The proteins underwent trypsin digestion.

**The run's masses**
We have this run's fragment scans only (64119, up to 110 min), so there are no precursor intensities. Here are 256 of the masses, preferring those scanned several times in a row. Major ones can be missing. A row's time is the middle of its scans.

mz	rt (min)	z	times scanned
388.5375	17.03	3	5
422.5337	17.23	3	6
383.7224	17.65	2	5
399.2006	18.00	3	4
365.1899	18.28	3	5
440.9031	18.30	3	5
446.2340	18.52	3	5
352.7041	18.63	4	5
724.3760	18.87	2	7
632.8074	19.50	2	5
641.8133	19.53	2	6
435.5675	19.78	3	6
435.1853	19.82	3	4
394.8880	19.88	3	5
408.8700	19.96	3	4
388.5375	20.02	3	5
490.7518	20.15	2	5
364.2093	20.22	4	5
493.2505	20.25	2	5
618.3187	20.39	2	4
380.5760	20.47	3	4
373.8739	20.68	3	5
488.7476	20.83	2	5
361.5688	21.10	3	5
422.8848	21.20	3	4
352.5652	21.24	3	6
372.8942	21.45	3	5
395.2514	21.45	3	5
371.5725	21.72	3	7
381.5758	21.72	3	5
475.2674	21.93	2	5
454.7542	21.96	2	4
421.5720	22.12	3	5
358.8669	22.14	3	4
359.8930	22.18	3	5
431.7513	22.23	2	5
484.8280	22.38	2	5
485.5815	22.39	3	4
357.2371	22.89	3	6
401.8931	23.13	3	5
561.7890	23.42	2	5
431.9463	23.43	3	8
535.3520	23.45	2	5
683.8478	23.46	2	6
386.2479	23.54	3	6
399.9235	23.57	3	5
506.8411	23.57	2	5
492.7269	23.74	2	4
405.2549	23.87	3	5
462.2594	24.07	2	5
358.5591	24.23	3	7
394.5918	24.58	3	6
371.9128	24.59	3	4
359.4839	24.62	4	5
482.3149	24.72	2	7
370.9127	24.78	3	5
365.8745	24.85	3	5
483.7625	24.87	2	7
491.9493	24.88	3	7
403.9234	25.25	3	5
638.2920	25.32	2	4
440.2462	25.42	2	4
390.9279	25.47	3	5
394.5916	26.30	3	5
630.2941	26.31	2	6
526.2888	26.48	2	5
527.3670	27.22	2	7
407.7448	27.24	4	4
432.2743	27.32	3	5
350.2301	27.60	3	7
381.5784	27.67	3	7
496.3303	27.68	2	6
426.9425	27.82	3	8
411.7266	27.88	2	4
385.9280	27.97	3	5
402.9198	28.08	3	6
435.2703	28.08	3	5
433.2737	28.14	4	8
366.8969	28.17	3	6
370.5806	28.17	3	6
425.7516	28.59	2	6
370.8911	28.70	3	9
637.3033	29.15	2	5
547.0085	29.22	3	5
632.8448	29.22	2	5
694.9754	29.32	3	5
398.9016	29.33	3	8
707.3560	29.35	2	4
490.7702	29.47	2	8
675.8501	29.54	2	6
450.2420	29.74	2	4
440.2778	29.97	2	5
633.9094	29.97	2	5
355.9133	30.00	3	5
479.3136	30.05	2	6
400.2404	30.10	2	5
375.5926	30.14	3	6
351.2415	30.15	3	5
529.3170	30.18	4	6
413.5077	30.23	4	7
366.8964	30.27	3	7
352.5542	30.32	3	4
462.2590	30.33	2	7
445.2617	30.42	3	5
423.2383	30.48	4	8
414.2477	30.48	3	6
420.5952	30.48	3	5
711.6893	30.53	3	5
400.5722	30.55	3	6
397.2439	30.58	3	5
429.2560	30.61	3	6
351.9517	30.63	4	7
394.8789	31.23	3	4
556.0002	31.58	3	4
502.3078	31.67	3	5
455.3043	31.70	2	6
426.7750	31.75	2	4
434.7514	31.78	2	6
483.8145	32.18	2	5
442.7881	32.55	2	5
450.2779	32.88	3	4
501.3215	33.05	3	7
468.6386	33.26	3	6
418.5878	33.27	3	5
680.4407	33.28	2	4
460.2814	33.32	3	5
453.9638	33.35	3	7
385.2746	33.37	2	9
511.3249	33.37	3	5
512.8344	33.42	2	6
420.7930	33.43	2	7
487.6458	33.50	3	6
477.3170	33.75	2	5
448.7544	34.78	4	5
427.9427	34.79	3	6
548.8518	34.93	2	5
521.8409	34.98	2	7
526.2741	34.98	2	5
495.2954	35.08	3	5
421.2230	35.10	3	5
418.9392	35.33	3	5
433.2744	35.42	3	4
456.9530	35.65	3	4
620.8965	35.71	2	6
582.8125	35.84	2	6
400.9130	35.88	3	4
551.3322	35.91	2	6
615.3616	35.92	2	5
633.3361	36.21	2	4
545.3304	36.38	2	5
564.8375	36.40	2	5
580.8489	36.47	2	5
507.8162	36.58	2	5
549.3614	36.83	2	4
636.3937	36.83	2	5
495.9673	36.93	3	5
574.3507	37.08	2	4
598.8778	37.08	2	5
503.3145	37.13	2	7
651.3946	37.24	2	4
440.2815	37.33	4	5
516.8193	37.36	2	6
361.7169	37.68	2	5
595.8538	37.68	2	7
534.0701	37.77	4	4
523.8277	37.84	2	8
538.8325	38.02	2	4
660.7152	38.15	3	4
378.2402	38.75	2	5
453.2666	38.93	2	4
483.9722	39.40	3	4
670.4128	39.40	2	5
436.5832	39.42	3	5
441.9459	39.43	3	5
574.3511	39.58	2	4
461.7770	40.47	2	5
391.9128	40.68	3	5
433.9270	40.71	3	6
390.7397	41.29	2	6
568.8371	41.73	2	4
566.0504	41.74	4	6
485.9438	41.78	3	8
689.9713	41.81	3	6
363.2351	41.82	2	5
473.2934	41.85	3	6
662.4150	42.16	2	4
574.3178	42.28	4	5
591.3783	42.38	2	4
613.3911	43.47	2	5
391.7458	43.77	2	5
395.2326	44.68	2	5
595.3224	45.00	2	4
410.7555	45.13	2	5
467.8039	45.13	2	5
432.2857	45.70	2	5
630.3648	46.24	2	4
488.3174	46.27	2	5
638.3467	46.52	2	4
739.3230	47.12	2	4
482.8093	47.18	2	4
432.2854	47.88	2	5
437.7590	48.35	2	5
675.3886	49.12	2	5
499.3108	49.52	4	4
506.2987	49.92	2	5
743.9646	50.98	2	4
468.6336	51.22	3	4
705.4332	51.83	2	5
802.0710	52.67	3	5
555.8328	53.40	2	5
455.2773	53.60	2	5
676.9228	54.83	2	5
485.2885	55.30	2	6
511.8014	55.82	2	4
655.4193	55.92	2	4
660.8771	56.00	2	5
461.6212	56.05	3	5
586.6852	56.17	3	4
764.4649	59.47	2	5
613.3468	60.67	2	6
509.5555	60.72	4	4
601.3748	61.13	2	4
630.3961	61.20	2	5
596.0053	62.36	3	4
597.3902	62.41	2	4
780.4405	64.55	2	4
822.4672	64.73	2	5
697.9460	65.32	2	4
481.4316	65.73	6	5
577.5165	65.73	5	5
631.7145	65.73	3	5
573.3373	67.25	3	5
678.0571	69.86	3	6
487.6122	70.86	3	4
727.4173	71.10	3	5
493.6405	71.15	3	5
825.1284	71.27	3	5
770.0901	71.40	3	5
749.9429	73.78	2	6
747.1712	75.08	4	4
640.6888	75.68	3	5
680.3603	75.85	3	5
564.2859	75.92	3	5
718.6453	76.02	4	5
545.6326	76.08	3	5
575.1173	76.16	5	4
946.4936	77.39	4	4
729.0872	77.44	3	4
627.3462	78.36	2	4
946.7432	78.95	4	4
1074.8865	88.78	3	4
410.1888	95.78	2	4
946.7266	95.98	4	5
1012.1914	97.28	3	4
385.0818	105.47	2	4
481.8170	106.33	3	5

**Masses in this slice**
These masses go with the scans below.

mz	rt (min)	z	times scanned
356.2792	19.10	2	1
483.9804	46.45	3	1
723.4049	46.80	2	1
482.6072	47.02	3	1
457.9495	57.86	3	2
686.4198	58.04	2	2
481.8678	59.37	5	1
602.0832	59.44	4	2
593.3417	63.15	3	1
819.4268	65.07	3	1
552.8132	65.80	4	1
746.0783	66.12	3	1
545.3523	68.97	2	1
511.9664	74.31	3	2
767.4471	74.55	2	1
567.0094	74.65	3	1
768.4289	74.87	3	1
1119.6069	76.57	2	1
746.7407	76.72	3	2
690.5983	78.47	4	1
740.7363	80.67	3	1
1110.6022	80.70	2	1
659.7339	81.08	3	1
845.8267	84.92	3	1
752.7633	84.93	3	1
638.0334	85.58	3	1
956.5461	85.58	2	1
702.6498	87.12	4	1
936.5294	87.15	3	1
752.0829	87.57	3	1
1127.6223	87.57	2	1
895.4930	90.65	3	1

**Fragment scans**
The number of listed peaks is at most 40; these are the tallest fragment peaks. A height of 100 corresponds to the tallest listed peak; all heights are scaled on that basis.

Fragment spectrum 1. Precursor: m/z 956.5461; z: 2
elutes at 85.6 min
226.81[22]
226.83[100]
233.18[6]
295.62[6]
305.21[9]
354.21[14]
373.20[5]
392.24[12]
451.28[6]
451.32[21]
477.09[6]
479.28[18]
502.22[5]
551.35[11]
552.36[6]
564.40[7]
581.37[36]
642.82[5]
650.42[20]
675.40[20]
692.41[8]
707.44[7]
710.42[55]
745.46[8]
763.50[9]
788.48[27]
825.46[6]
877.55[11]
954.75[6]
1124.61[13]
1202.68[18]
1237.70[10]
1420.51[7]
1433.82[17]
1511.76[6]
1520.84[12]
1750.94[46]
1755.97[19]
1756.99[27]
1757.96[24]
First choice: (tmtpro)-SSPVIWIDEPLPVR
Certainty: high
Peak assignments: 710.42 -> y6; 581.37 -> y5; 788.48 -> b5; 675.40 -> b4; 1202.68 -> b8; 479.28 -> b2; 1433.82 -> y12; 354.21 -> y3-NH3; 1124.61 -> y9; 1520.84 -> y13; 392.24 -> b1; 1237.70 -> y10; 305.21 -> whole tag; 692.41 -> y6-H2O; 451.28 -> a2

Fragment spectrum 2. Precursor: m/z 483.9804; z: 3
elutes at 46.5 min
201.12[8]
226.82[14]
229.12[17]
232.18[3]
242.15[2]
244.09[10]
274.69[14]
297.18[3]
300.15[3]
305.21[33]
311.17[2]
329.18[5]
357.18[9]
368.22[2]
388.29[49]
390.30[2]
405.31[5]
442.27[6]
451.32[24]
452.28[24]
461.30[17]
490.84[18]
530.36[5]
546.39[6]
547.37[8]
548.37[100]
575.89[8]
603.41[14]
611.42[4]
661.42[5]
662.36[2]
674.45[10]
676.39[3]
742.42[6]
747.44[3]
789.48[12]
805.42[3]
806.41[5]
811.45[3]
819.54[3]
First choice: LDAGLK(tmtpro)PK(tmtpro)
Certainty: high
Peak assignments: 548.37 -> y2; 305.21 -> whole tag; 451.32 -> y1; 490.84 -> y3++; 229.12 -> b2; 603.41 -> internal GLK(tmtpro); 274.69 -> y2++; 244.09 -> internal DAG; 674.45 -> internal AGLK(tmtpro); 357.18 -> b4; 575.89 -> y5++; 201.12 -> a2; 546.39 -> internal LK(tmtpro); 329.18 -> a4; 530.36 -> y2-H2O; 611.42 -> y6++; 300.15 -> b3; 242.15 -> internal AGL

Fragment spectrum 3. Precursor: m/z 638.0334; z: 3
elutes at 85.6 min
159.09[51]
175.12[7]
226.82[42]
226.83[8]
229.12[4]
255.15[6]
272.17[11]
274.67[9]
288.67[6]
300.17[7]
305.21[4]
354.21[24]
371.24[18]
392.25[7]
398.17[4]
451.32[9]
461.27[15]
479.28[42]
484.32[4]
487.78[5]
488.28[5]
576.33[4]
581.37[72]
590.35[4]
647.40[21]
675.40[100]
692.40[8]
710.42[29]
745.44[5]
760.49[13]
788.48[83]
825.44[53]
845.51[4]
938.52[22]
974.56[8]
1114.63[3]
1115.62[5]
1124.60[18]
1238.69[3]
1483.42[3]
The same neutral mass as scan 1, at another charge and at about the same time. The peaks in common include that scan's b1, b2, b4, b5, y5, y6 and y9.
First choice: (tmtpro)-SSPVIWIDEPLPVR
Certainty: high
Peak assignments: 675.40 -> b4; 788.48 -> b5; 581.37 -> y5; 825.44 -> y7; 159.09 -> imm W; 479.28 -> b2; 710.42 -> y6; 354.21 -> y3-NH3; 938.52 -> y8; 647.40 -> a4; 371.24 -> y3; 1124.60 -> y9; 461.27 -> b2-H2O; 760.49 -> a5; 272.17 -> internal IW-CO; 692.40 -> y6-H2O; 974.56 -> b6; 175.12 -> y1; 300.17 -> internal IW; 392.25 -> b1; 576.33 -> b3; 229.12 -> internal ID; 305.21 -> whole tag; 484.32 -> y4

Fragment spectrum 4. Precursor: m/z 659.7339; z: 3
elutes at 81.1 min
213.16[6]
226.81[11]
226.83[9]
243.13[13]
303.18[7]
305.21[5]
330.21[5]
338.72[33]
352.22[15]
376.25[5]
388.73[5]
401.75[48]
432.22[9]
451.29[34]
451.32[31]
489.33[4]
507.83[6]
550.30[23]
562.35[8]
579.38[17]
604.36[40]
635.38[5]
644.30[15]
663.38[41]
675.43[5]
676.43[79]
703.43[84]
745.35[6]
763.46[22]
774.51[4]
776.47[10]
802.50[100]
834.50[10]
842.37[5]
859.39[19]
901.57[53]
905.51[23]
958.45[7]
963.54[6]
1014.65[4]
First choice: (tmtpro)-ALDVVVLEASPQK(tmtpro)
Certainty: high
Peak assignments: 802.50 -> b5; 703.43 -> b4; 676.43 -> y3; 901.57 -> b6; 604.36 -> b3; 338.72 -> y3++; 451.32 -> y1; 763.46 -> y4; 579.38 -> y2; 243.13 -> internal LE; 834.50 -> y5; 562.35 -> y2-NH3; 213.16 -> internal VL; 963.54 -> y6; 305.21 -> whole tag; 675.43 -> a4; 330.21 -> y3-NH3++; 376.25 -> b1; 774.51 -> a5; 489.33 -> b2; 1014.65 -> b7
Looks chimeric with: (tmtpro)-MNLIEIVNTPDEQR/3 at m/z 659.35, with 303.18 -> y2; 432.22 -> y3; 550.30 -> b2; 644.30 -> y5; 663.38 -> b3; 745.35 -> y6; 776.47 -> b4; 859.39 -> y7; 905.51 -> b5; 958.45 -> y8

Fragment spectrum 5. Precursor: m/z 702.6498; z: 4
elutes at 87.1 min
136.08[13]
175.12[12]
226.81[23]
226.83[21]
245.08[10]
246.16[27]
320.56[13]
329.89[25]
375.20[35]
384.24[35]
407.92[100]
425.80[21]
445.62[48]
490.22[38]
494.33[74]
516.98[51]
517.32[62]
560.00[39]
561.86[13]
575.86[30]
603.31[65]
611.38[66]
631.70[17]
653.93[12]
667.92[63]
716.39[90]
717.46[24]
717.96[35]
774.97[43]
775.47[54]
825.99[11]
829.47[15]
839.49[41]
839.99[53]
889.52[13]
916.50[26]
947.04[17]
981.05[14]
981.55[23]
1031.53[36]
First choice: (tmtpro)-K(tmtpro)LHYALVDEVDSILIDEAR
Certainty: high
Peak assignments: 407.92 -> b5+++; 716.39 -> y6; 494.33 -> b3++; 611.38 -> b5++; 603.31 -> y5; 667.92 -> b6++; 517.32 -> b8+++ M+1; 775.47 -> b8++ M+1; 839.99 -> b9++ M+1; 516.98 -> b8+++; 445.62 -> b6+++; 774.97 -> b8++; 839.49 -> b9++; 560.00 -> b9+++; 490.22 -> y4; 1031.53 -> y9; 375.20 -> y3; 717.96 -> b7++ M+1; 384.24 -> b4+++; 575.86 -> b4++; 246.16 -> y2; 916.50 -> y8; 329.89 -> b3+++; 717.46 -> b7++; 981.55 -> b12-H2O++ M+1; 425.80 -> b2++; 829.47 -> y7; 981.05 -> b12-H2O++; 136.08 -> imm Y; 175.12 -> y1; 245.08 -> internal DE

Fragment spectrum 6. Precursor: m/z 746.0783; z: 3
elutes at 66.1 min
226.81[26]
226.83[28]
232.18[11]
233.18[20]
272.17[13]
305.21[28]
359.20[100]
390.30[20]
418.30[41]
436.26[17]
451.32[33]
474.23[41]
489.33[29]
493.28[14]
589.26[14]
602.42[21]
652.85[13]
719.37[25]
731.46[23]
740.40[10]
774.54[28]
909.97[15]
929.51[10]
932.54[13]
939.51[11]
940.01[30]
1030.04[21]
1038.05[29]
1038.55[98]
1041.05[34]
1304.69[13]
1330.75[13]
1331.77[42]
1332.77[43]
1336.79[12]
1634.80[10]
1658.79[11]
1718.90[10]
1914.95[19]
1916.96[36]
First choice: (tmtpro)-IALENSPWK(tmtpro)DDSPR
Certainty: high
Peak assignments: 359.20 -> y3; 474.23 -> y4; 418.30 -> b1; 489.33 -> b2; 305.21 -> whole tag; 731.46 -> b4; 602.42 -> b3; 390.30 -> a1; 909.97 -> y13++; 589.26 -> y5; 932.54 -> b6; 652.85 -> y8++; 272.17 -> y2; 1304.69 -> y8; 939.51 -> b11++; 740.40 -> prec-NH3+++; 1634.80 -> y11

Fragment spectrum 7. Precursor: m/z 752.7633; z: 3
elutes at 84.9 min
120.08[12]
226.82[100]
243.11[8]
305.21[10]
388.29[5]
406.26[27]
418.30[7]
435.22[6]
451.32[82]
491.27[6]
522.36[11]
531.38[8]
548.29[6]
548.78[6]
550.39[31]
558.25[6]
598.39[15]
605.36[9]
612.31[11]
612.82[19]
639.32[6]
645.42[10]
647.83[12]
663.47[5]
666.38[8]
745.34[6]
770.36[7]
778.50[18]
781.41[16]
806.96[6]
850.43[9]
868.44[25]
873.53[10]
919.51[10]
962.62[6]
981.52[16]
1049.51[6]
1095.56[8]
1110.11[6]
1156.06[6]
First choice: (tmtpro)-TPYDSLNQAALDLVK(tmtpro)
Certainty: high
Peak assignments: 451.32 -> y1; 550.39 -> y2; 406.26 -> b1; 868.44 -> b5; 778.50 -> y4; 981.52 -> b6; 781.41 -> b4; 305.21 -> whole tag; 850.43 -> b5-H2O; 1095.56 -> b7; 243.11 -> internal NQ; 666.38 -> b3; 962.62 -> y6; 663.47 -> y3

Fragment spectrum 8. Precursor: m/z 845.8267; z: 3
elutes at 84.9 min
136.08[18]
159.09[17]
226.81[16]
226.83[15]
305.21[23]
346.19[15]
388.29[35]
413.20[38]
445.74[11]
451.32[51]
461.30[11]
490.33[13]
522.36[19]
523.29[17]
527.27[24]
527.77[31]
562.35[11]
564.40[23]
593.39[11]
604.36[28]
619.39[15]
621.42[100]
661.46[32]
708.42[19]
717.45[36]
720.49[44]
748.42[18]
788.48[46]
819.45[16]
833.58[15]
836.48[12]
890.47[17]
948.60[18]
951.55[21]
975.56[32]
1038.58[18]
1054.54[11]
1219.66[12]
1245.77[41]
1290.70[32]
First choice: WK(tmtpro)EGEATLAPSLDLVGK(tmtpro)I
Certainty: high
Peak assignments: 621.42 -> y3; 720.49 -> y4; 1245.77 -> y9; 413.20 -> internal PSLD; 1290.70 -> b9; 564.40 -> y2; 305.21 -> whole tag; 748.42 -> b3; 948.60 -> y6; 159.09 -> imm W; 833.58 -> y5; 619.39 -> b2; 1219.66 -> b8

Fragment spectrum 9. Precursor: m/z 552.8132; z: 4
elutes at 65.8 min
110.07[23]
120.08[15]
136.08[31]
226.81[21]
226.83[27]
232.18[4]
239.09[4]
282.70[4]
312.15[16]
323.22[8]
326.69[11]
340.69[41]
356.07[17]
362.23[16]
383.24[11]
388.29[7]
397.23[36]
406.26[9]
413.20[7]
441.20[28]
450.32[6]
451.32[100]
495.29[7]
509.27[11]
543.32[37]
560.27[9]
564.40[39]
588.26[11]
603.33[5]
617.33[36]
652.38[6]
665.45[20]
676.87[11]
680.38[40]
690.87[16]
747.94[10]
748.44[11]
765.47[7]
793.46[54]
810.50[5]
First choice: (tmtpro)-THHIPVDEFYTLK(tmtpro)
Certainty: high
Peak assignments: 451.32 -> y1; 793.46 -> b4; 340.69 -> b3++; 680.38 -> b3; 564.40 -> y2; 543.32 -> b2; 617.33 -> b8++; 397.23 -> b4++; 136.08 -> imm Y; 441.20 -> internal PVDE; 110.07 -> imm H; 665.45 -> y3; 312.15 -> internal PVD; 690.87 -> b9++; 120.08 -> imm F; 588.26 -> internal PVDEF; 406.26 -> b1; 765.47 -> a4; 495.29 -> b6++; 652.38 -> a3; 810.50 -> y4-H2O; 282.70 -> y2++

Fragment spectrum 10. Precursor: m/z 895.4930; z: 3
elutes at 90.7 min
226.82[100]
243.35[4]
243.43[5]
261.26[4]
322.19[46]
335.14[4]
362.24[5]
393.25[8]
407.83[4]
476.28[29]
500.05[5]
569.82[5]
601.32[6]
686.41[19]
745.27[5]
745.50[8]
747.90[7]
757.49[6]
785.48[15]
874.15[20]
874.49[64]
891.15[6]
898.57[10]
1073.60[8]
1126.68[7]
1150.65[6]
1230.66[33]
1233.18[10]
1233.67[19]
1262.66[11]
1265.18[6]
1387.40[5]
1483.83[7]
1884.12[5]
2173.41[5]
First choice: (tmtpro)-GNPLVLLDEIDK(tmtpro)M(ox)ANDFR
Certainty: fairly high
Peak assignments: 322.19 -> y2; 476.28 -> b2; 874.15 -> prec-CH4SO+++; 686.41 -> b4; 785.48 -> b5; 898.57 -> b6; 1483.83 -> b11; 1126.68 -> b8; 601.32 -> y7++; 757.49 -> a5; 362.24 -> b1

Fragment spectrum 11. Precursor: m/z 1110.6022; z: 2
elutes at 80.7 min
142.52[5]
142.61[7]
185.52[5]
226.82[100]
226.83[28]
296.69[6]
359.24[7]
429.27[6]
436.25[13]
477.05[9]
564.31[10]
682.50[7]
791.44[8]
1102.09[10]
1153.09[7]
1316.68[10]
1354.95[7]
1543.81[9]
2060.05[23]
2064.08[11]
First choice: (tmtpro)-MQLNITGNNVEITEALR
Certainty: fairly high
Peak assignments: 436.25 -> b1; 1316.68 -> y12; 564.31 -> b2; 1102.09 -> prec-NH3++; 1543.81 -> y14; 791.44 -> b4; 359.24 -> y3

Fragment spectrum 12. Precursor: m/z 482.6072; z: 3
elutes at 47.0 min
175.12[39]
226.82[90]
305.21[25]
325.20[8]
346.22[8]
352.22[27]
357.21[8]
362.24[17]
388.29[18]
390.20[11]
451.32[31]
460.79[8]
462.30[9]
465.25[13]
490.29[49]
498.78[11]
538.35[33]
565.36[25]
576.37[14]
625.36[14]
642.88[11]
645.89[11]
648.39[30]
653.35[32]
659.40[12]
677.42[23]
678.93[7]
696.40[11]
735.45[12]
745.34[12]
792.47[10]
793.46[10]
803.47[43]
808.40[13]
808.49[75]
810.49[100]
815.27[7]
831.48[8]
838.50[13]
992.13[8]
First choice: (tmtpro)-GQYPMNK(tmtpro)
Certainty: high
Peak assignments: 490.29 -> b2; 653.35 -> b3; 451.32 -> y1; 305.21 -> whole tag; 565.36 -> y2; 362.24 -> b1; 625.36 -> a3; 696.40 -> y3; 793.46 -> y4; 462.30 -> a2

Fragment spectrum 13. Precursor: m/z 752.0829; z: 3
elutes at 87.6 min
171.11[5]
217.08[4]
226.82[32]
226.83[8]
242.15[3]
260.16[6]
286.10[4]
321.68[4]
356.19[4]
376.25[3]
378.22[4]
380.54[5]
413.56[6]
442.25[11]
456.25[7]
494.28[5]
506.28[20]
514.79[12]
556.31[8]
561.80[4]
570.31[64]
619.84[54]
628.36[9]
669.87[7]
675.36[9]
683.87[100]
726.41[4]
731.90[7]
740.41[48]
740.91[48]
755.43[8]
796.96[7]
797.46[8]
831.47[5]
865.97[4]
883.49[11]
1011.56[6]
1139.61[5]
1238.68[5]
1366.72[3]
First choice: (tmtpro)-AHELQQQVQILSSEVLGA
Certainty: high
Peak assignments: 683.87 -> b9++; 570.31 -> b7++; 619.84 -> b8++; 740.91 -> b10++ M+1; 740.41 -> b10++; 506.28 -> b6++; 883.49 -> b5; 442.25 -> b5++; 675.36 -> b9-NH3++; 797.46 -> b11++ M+1; 755.43 -> b4; 796.96 -> b11++; 731.90 -> b10-NH3++; 1011.56 -> b6; 260.16 -> y3; 1238.68 -> b8; 171.11 -> internal LG; 831.47 -> b12-H2O++; 1139.61 -> b7; 561.80 -> b7-NH3++; 321.68 -> b3++; 217.08 -> internal SE; 378.22 -> b4++; 356.19 -> internal QQV; 242.15 -> y3-H2O; 376.25 -> b1

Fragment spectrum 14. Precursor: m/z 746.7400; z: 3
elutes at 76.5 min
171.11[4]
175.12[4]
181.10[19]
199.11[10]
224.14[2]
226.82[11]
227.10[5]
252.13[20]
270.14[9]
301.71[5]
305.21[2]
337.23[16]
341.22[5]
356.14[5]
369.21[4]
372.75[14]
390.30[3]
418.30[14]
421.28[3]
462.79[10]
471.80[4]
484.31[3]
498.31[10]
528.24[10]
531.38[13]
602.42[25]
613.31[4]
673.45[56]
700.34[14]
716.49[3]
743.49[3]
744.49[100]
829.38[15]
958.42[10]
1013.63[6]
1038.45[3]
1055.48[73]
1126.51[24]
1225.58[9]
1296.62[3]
First choice: (tmtpro)-LIAAAPTAVAPEESGFYAR
Certainty: high
Peak assignments: 744.49 -> b5; 1055.48 -> y9; 673.45 -> b4; 602.42 -> b3; 1126.51 -> y10; 252.13 -> internal APT-H2O; 181.10 -> internal PT-H2O; 829.38 -> y7; 418.30 -> b1; 700.34 -> y6; 531.38 -> b2; 528.24 -> y9++; 199.11 -> internal PT; 958.42 -> y8; 270.14 -> internal APT; 1225.58 -> y11; 1013.63 -> b8; 356.14 -> internal PEE; 227.10 -> internal PE; 175.12 -> y1; 613.31 -> y5; 369.21 -> internal PTAV; 171.11 -> internal AV; 1038.45 -> y9-NH3; 1296.62 -> y12; 716.49 -> a5; 390.30 -> a1; 305.21 -> whole tag

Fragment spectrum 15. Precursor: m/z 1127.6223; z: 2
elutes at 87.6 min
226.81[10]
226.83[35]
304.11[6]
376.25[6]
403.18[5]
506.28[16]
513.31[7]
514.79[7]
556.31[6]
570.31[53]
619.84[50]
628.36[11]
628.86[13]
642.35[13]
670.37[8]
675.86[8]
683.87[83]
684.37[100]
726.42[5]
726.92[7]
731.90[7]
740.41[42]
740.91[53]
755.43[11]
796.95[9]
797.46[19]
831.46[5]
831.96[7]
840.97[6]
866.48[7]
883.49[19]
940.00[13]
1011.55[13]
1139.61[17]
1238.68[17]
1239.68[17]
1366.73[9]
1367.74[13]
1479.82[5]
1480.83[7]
Same neutral mass as scan 13, at another charge and at about the same time. Recurring here: scan 13's b4, b5, b6, b7, b8, b9++, b10++ and b11++.
First choice: (tmtpro)-AHELQQQVQILSSEVLGA
Certainty: high
Peak assignments: 684.37 -> b9++ M+1; 683.87 -> b9++; 740.91 -> b10++ M+1; 740.41 -> b10++; 883.49 -> b5; 1239.68 -> b8 M+1; 1139.61 -> b7; 1238.68 -> b8; 642.35 -> b3; 1011.55 -> b6; 1367.74 -> b9 M+1; 940.00 -> y17++; 755.43 -> b4; 796.95 -> b11++; 1366.73 -> b9; 513.31 -> b2; 831.96 -> b12-NH3++; 731.90 -> b10-NH3++; 1480.83 -> b10 M+1; 376.25 -> b1; 304.11 -> internal SSE; 403.18 -> internal SSEV; 831.46 -> b12-H2O++; 1479.82 -> b10

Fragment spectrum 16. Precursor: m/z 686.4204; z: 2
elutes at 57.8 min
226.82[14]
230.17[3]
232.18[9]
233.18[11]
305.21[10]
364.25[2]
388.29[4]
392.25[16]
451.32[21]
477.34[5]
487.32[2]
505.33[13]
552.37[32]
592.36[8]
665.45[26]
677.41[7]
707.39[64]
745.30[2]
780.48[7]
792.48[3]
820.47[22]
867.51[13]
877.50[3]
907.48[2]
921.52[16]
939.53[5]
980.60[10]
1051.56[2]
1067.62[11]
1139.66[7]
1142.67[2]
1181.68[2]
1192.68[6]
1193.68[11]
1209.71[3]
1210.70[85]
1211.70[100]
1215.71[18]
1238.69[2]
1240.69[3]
First choice: (tmtpro)-SLSDITK(tmtpro)
Certainty: high
Peak assignments: 707.39 -> b4; 552.37 -> y2; 665.45 -> y3; 820.47 -> b5; 451.32 -> y1; 392.25 -> b1; 921.52 -> b6; 867.51 -> y5; 505.33 -> b2; 305.21 -> whole tag; 980.60 -> y6; 592.36 -> b3; 677.41 -> prec-H2O++; 780.48 -> y4; 477.34 -> a2; 792.48 -> a5; 364.25 -> a1; 487.32 -> b2-H2O

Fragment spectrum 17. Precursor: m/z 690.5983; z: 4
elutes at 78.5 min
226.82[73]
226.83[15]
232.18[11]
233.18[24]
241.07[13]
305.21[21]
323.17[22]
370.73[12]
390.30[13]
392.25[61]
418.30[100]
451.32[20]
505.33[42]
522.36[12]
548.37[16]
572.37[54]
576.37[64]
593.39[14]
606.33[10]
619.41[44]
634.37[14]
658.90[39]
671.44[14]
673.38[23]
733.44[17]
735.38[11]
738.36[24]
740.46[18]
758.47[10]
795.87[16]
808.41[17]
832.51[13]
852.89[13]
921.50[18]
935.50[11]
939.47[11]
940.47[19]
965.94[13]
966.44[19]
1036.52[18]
First choice: (tmtpro)-IPGVSAPENN(deam)GTGSHDLAMNFGIR
Certainty: fairly high
Peak assignments: 418.30 -> b1; 572.37 -> b3; 738.36 -> y14++; 305.21 -> whole tag; 966.44 -> y18++ M+1; 921.50 -> y8; 740.46 -> b5-H2O; 1036.52 -> y9; 808.41 -> y7; 795.87 -> y15++; 671.44 -> b4; 390.30 -> a1; 965.94 -> y18++; 852.89 -> y16++; 758.47 -> b5; 606.33 -> y5

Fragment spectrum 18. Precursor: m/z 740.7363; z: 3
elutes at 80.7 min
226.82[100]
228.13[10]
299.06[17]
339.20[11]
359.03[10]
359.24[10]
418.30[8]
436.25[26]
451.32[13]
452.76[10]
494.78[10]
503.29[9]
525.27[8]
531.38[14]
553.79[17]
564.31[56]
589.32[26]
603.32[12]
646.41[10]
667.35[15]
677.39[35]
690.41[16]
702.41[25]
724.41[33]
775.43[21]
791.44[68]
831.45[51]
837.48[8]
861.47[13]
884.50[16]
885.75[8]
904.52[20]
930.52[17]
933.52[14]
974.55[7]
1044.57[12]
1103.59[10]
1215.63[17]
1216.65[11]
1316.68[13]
The same neutral mass as scan 11, at another charge and at about the same time. The peaks in common include that scan's b1, b2, b4, y3 and y12.
First choice: (tmtpro)-MQLNITGNNVEITEALR
Certainty: high
Peak assignments: 791.44 -> b4; 564.31 -> b2; 831.45 -> y7; 677.39 -> b3; 436.25 -> b1; 589.32 -> y5; 702.41 -> y6; 904.52 -> b5; 1215.63 -> y11; 930.52 -> y8; 1316.68 -> y12; 1044.57 -> y9; 359.24 -> y3; 228.13 -> internal LN

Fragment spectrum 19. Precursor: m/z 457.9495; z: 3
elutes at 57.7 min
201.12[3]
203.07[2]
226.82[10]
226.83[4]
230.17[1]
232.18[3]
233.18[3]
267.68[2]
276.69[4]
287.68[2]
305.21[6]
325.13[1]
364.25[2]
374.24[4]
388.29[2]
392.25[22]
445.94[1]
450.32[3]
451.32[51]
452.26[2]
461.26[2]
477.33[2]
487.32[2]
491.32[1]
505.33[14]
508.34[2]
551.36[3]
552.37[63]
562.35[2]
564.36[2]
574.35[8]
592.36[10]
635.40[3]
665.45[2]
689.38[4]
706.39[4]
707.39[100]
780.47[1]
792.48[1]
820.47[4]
The same neutral mass as scan 16, in a different charge state and at about the same time. Recurring here: that scan's b2, b3, b4, b5, y1, y2, y3 and y4.
First choice: (tmtpro)-SLSDITK(tmtpro)
Certainty: high
Peak assignments: 707.39 -> b4; 552.37 -> y2; 451.32 -> y1; 392.25 -> b1; 505.33 -> b2; 592.36 -> b3; 574.35 -> b3-H2O; 305.21 -> whole tag; 276.69 -> y2++; 820.47 -> b5; 689.38 -> b4-H2O; 201.12 -> internal LS; 477.33 -> a2; 203.07 -> internal SD; 267.68 -> y2-H2O++; 487.32 -> b2-H2O; 665.45 -> y3; 564.36 -> a3; 364.25 -> a1; 780.47 -> y4; 792.48 -> a5

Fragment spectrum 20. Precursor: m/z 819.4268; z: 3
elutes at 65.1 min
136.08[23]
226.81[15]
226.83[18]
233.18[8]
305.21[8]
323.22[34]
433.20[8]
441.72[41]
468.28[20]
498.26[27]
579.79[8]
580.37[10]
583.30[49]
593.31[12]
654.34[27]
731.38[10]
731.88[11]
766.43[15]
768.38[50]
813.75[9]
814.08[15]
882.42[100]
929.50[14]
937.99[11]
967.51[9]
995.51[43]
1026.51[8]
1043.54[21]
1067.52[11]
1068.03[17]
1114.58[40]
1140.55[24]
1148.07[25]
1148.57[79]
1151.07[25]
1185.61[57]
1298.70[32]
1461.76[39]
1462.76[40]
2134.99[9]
First choice: no confident match

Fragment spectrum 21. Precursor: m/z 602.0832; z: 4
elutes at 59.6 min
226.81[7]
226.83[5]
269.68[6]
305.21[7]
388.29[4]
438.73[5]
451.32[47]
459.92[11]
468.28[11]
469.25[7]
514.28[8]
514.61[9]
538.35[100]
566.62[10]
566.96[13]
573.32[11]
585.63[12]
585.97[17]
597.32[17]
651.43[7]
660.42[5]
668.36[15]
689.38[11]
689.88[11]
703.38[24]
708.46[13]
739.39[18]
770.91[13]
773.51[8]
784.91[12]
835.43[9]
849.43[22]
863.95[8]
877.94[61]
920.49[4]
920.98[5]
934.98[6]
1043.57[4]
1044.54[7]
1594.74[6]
First choice: (tmtpro)-YEAAHLRPYYEGLSK(tmtpro)
Certainty: high
Peak assignments: 538.35 -> y2; 877.94 -> b12++; 451.32 -> y1; 703.38 -> b9++; 849.43 -> b11++; 739.39 -> b4; 597.32 -> b2; 585.97 -> b12+++ M+1; 668.36 -> b3; 708.46 -> y4; 566.96 -> b11+++ M+1; 784.91 -> b10++; 585.63 -> b12+++; 573.32 -> b7++; 468.28 -> b1; 566.62 -> b11+++; 469.25 -> b9+++; 305.21 -> whole tag; 651.43 -> y3; 269.68 -> y2++; 438.73 -> b5++

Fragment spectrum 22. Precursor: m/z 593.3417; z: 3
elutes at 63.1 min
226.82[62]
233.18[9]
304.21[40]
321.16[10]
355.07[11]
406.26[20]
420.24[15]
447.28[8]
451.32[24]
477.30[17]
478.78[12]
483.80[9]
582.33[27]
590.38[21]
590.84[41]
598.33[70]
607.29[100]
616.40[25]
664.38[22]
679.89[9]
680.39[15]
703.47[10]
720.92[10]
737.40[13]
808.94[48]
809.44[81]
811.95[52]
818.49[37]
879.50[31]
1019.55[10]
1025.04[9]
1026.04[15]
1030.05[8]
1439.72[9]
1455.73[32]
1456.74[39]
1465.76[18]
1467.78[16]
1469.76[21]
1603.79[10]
First choice: (tmtpro)-DNK(tmtpro)VDFLYR
Certainty: high
Peak assignments: 598.33 -> y4; 590.84 -> b5++; 582.33 -> b5-NH3++; 664.38 -> b6++; 420.24 -> b1; 680.39 -> y8++ M+1; 321.16 -> y2-NH3; 720.92 -> b7++; 679.89 -> y8++; 483.80 -> b3++

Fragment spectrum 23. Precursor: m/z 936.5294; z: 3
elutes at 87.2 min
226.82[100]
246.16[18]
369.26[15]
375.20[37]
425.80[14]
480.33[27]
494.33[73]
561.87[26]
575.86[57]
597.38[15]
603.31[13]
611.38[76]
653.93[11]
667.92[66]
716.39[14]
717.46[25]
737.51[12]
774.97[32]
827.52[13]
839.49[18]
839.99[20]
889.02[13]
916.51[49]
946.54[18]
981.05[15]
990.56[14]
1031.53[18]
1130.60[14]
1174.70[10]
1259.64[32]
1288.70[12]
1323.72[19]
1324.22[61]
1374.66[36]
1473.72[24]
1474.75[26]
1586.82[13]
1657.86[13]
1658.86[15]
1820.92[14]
The same neutral mass as scan 5, in a different charge state and at about the same time. The peaks in common include that scan's b8++, b9++, y2, y3, y5, y6, y8 and y9.
First choice: (tmtpro)-K(tmtpro)LHYALVDEVDSILIDEAR
Certainty: high
Peak assignments: 611.38 -> b5++; 494.33 -> b3++; 667.92 -> b6++; 575.86 -> b4++; 916.51 -> y8; 375.20 -> y3; 1374.66 -> y12; 1259.64 -> y11; 774.97 -> b8++; 717.46 -> b7++; 839.99 -> b9++ M+1; 1031.53 -> y9; 246.16 -> y2; 946.54 -> b11++; 839.49 -> b9++; 369.26 -> b1++; 1658.86 -> y15 M+1; 981.05 -> b12-H2O++; 1130.60 -> y10; 425.80 -> b2++; 716.39 -> y6; 1820.92 -> y16; 603.31 -> y5; 889.02 -> b10++; 1657.86 -> y15; 1586.82 -> y14; 737.51 -> b1

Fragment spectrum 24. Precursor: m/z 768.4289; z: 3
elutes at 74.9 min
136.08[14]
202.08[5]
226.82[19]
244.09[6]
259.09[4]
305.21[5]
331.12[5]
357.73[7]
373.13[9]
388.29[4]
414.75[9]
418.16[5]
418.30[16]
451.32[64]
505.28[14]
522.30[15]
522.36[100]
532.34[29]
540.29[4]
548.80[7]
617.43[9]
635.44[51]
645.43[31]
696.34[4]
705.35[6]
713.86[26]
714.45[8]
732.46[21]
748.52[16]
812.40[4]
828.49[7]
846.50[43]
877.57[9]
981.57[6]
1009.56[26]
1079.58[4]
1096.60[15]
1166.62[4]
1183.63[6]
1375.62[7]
First choice: (tmtpro)-INISNYSSNEELLAK(tmtpro)
Certainty: high
Peak assignments: 522.36 -> y2; 451.32 -> y1; 635.44 -> y3; 846.50 -> b5; 645.43 -> b3; 532.34 -> b2; 1009.56 -> b6; 732.46 -> b4; 748.52 -> y4; 418.30 -> b1; 1096.60 -> b7; 136.08 -> imm Y; 373.13 -> internal NEE; 877.57 -> y5; 617.43 -> a3; 714.45 -> b4-H2O; 828.49 -> b5-H2O; 244.09 -> internal NE; 1183.63 -> b8; 981.57 -> a6; 331.12 -> internal SNE; 202.08 -> internal SN; 305.21 -> whole tag; 418.16 -> internal SSNE; 259.09 -> internal EE; 1079.58 -> b7-NH3

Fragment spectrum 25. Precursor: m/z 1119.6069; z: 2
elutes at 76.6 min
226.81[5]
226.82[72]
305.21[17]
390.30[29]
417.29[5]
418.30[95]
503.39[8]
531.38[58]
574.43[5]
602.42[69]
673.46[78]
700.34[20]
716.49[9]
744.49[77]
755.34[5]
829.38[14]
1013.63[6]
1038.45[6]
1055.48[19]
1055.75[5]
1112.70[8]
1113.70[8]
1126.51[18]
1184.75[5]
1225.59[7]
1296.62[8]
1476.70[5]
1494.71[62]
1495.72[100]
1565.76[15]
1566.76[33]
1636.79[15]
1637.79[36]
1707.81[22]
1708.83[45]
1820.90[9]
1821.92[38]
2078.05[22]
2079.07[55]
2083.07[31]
Same neutral mass as scan 14, at another charge and at about the same time. Shared peaks include scan 14's b5, b8, y6, y7, y9, y10, y11 and y12.
First choice: (tmtpro)-LIAAAPTAVAPEESGFYAR
Certainty: high
Peak assignments: 1495.72 -> y14 M+1; 418.30 -> b1; 673.46 -> b4; 744.49 -> b5; 602.42 -> b3; 1494.71 -> y14; 531.38 -> b2; 390.30 -> a1; 700.34 -> y6; 1055.48 -> y9; 1126.51 -> y10; 305.21 -> whole tag; 1636.79 -> y16; 1565.76 -> y15; 829.38 -> y7; 1820.90 -> y18; 716.49 -> a5; 1113.70 -> b9 M+1; 503.39 -> a2; 1296.62 -> y12; 1112.70 -> b9; 1225.59 -> y11; 1038.45 -> y9-NH3; 1013.63 -> b8; 1476.70 -> y14-H2O; 574.43 -> a3

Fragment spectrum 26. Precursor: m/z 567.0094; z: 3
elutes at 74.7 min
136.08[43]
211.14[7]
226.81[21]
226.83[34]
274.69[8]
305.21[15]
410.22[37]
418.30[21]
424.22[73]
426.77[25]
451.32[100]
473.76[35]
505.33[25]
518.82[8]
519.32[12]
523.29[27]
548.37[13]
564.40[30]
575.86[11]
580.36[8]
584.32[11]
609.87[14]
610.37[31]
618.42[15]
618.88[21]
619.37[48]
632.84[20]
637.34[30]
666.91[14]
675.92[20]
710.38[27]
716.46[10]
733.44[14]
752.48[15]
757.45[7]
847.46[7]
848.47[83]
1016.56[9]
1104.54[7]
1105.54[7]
First choice: (tmtpro)-ISLDDVSTIK(tmtpro)
Certainty: high
Peak assignments: 451.32 -> y1; 848.47 -> b5; 564.40 -> y2; 505.33 -> b2; 418.30 -> b1; 632.84 -> y9-NH3++; 752.48 -> y4; 305.21 -> whole tag; 618.42 -> b3; 733.44 -> b4; 1016.56 -> b7-H2O

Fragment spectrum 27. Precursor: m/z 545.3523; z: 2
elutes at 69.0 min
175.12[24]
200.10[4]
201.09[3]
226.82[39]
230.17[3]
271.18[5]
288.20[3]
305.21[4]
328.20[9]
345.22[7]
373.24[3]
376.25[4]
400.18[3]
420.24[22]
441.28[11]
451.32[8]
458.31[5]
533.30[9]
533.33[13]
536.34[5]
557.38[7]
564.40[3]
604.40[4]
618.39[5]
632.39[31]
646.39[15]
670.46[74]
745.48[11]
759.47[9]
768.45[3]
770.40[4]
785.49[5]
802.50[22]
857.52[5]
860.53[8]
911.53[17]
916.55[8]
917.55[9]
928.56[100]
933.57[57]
First choice: (tmtpro)-DIVLGLR
Certainty: high
Peak assignments: 670.46 -> y6; 632.39 -> b3; 175.12 -> y1; 802.50 -> b5; 420.24 -> b1; 533.33 -> b2; 745.48 -> b4; 441.28 -> y4-NH3; 328.20 -> y3-NH3; 557.38 -> y5; 345.22 -> y3; 271.18 -> y2-NH3; 536.34 -> prec-H2O++; 458.31 -> y4; 604.40 -> a3; 305.21 -> whole tag; 288.20 -> y2

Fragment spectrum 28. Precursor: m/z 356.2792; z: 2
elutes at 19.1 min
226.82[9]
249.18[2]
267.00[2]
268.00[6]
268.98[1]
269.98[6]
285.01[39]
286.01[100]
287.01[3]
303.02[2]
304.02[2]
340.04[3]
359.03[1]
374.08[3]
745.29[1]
First choice: no peptide assigned

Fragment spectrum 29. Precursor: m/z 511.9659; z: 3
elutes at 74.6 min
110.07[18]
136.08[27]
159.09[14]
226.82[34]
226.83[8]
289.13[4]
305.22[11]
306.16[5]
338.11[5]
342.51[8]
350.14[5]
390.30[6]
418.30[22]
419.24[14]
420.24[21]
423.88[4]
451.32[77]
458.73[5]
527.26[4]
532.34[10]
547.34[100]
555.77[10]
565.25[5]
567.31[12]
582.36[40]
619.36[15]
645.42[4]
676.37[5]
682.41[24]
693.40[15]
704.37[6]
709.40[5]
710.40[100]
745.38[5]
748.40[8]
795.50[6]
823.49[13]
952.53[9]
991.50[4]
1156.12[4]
First choice: (tmtpro)-LEYIEMK(tmtpro)
Certainty: high
Peak assignments: 710.40 -> b3; 547.34 -> b2; 451.32 -> y1; 582.36 -> y2; 136.08 -> imm Y; 682.41 -> a3; 418.30 -> b1; 693.40 -> y3-H2O; 823.49 -> b4; 305.22 -> whole tag; 952.53 -> b5; 390.30 -> a1; 795.50 -> a4
Looks chimeric with: (tmtpro)-DFHPDHGWESLLMR/4 at m/z 511.76, with 306.16 -> y2; 419.24 -> y3; 567.31 -> b2; 619.36 -> y5; 704.37 -> b3; 748.40 -> y6; 991.50 -> y8

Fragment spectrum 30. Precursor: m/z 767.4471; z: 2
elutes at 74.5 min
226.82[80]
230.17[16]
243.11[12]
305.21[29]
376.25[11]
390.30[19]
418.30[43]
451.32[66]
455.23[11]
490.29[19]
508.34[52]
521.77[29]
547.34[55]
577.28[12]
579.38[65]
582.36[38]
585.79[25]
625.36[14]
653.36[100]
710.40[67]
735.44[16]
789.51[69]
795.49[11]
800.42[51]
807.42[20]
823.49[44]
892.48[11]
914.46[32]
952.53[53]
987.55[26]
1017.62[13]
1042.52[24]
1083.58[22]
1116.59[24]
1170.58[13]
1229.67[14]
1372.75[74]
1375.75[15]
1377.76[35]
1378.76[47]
The same neutral mass as scan 29, in a different charge state and at about the same time. Recurring here: scan 29's b1, b2, b3, b4, b5, y1 and y2.
First choice: (tmtpro)-LEYIEMK(tmtpro)
Certainty: high
Peak assignments: 710.40 -> b3; 451.32 -> y1; 547.34 -> b2; 952.53 -> b5; 823.49 -> b4; 418.30 -> b1; 582.36 -> y2; 305.21 -> whole tag; 987.55 -> y5; 1116.59 -> y6; 1083.58 -> b6; 390.30 -> a1; 795.49 -> a4

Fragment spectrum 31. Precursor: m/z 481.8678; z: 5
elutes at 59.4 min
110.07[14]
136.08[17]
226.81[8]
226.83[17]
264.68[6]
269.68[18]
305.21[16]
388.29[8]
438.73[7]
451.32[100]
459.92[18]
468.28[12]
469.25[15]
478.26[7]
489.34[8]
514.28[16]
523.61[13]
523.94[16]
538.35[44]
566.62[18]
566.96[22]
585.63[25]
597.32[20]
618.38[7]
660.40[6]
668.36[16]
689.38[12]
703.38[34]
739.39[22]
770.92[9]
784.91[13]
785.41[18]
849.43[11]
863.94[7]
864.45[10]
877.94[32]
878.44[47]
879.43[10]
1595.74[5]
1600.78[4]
The same neutral mass as scan 21, in a different charge state and at about the same time. The peaks in common include that scan's b10++, b11++, b11+++, b12++, b12+++, y1, y2 and y2++.
First choice: (tmtpro)-YEAAHLRPYYEGLSK(tmtpro)
Certainty: high
Peak assignments: 451.32 -> y1; 878.44 -> b12++ M+1; 538.35 -> y2; 703.38 -> b9++; 877.94 -> b12++; 585.63 -> b12+++; 566.96 -> b11+++ M+1; 739.39 -> b4; 597.32 -> b2; 785.41 -> b10++ M+1; 269.68 -> y2++; 566.62 -> b11+++; 136.08 -> imm Y; 668.36 -> b3; 305.21 -> whole tag; 523.94 -> b10+++ M+1; 469.25 -> b9+++; 110.07 -> imm H; 523.61 -> b10+++; 784.91 -> b10++; 468.28 -> b1; 849.43 -> b11++; 438.73 -> b5++

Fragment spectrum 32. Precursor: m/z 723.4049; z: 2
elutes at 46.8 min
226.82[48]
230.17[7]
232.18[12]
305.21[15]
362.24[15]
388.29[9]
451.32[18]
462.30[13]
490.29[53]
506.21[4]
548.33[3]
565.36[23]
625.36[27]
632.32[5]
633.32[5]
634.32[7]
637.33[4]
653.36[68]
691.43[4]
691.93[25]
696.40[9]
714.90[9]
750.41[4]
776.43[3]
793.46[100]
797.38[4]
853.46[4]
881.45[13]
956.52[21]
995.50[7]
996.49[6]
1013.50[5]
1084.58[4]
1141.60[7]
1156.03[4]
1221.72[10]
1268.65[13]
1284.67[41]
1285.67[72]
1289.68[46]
The same neutral mass as scan 12, in a different charge state and at about the same time. Shared peaks include that scan's b1, b2, b3, y1, y2, y3 and y4.
First choice: (tmtpro)-GQYPMNK(tmtpro)
Certainty: high
Peak assignments: 793.46 -> y4; 653.36 -> b3; 490.29 -> b2; 625.36 -> a3; 565.36 -> y2; 956.52 -> y5; 451.32 -> y1; 362.24 -> b1; 305.21 -> whole tag; 881.45 -> b5; 462.30 -> a2; 714.90 -> prec-NH3++; 696.40 -> y3; 995.50 -> b6; 1084.58 -> y6; 750.41 -> b4; 853.46 -> a5; 506.21 -> internal YPMN; 776.43 -> y4-NH3; 548.33 -> y2-NH3

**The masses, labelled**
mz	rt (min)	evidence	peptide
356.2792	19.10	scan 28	unassigned
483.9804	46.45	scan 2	LDAGLK(tmtpro)PK(tmtpro)
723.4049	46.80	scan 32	(tmtpro)-GQYPMNK(tmtpro)
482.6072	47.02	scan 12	(tmtpro)-GQYPMNK(tmtpro)
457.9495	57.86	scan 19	(tmtpro)-SLSDITK(tmtpro)
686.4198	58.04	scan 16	(tmtpro)-SLSDITK(tmtpro)
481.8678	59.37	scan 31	(tmtpro)-YEAAHLRPYYEGLSK(tmtpro)
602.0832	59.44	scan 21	(tmtpro)-YEAAHLRPYYEGLSK(tmtpro)
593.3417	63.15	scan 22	(tmtpro)-DNK(tmtpro)VDFLYR
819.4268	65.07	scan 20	unassigned
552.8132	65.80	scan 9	(tmtpro)-THHIPVDEFYTLK(tmtpro)
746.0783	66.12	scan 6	(tmtpro)-IALENSPWK(tmtpro)DDSPR
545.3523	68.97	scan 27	(tmtpro)-DIVLGLR
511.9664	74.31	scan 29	(tmtpro)-LEYIEMK(tmtpro)
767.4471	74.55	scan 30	(tmtpro)-LEYIEMK(tmtpro)
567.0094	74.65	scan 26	(tmtpro)-ISLDDVSTIK(tmtpro)
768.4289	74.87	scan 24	(tmtpro)-INISNYSSNEELLAK(tmtpro)
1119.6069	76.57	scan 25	(tmtpro)-LIAAAPTAVAPEESGFYAR
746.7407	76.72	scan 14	(tmtpro)-LIAAAPTAVAPEESGFYAR
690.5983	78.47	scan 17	(tmtpro)-IPGVSAPENN(deam)GTGSHDLAMNFGIR
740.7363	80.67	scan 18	(tmtpro)-MQLNITGNNVEITEALR
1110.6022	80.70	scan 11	(tmtpro)-MQLNITGNNVEITEALR
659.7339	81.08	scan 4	(tmtpro)-ALDVVVLEASPQK(tmtpro)
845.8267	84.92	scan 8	WK(tmtpro)EGEATLAPSLDLVGK(tmtpro)I
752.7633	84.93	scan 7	(tmtpro)-TPYDSLNQAALDLVK(tmtpro)
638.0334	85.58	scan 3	(tmtpro)-SSPVIWIDEPLPVR
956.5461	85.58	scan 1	(tmtpro)-SSPVIWIDEPLPVR
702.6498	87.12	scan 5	(tmtpro)-K(tmtpro)LHYALVDEVDSILIDEAR
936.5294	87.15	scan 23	(tmtpro)-K(tmtpro)LHYALVDEVDSILIDEAR
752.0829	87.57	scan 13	(tmtpro)-AHELQQQVQILSSEVLGA
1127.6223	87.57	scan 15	(tmtpro)-AHELQQQVQILSSEVLGA
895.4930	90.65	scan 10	(tmtpro)-GNPLVLLDEIDK(tmtpro)M(ox)ANDFR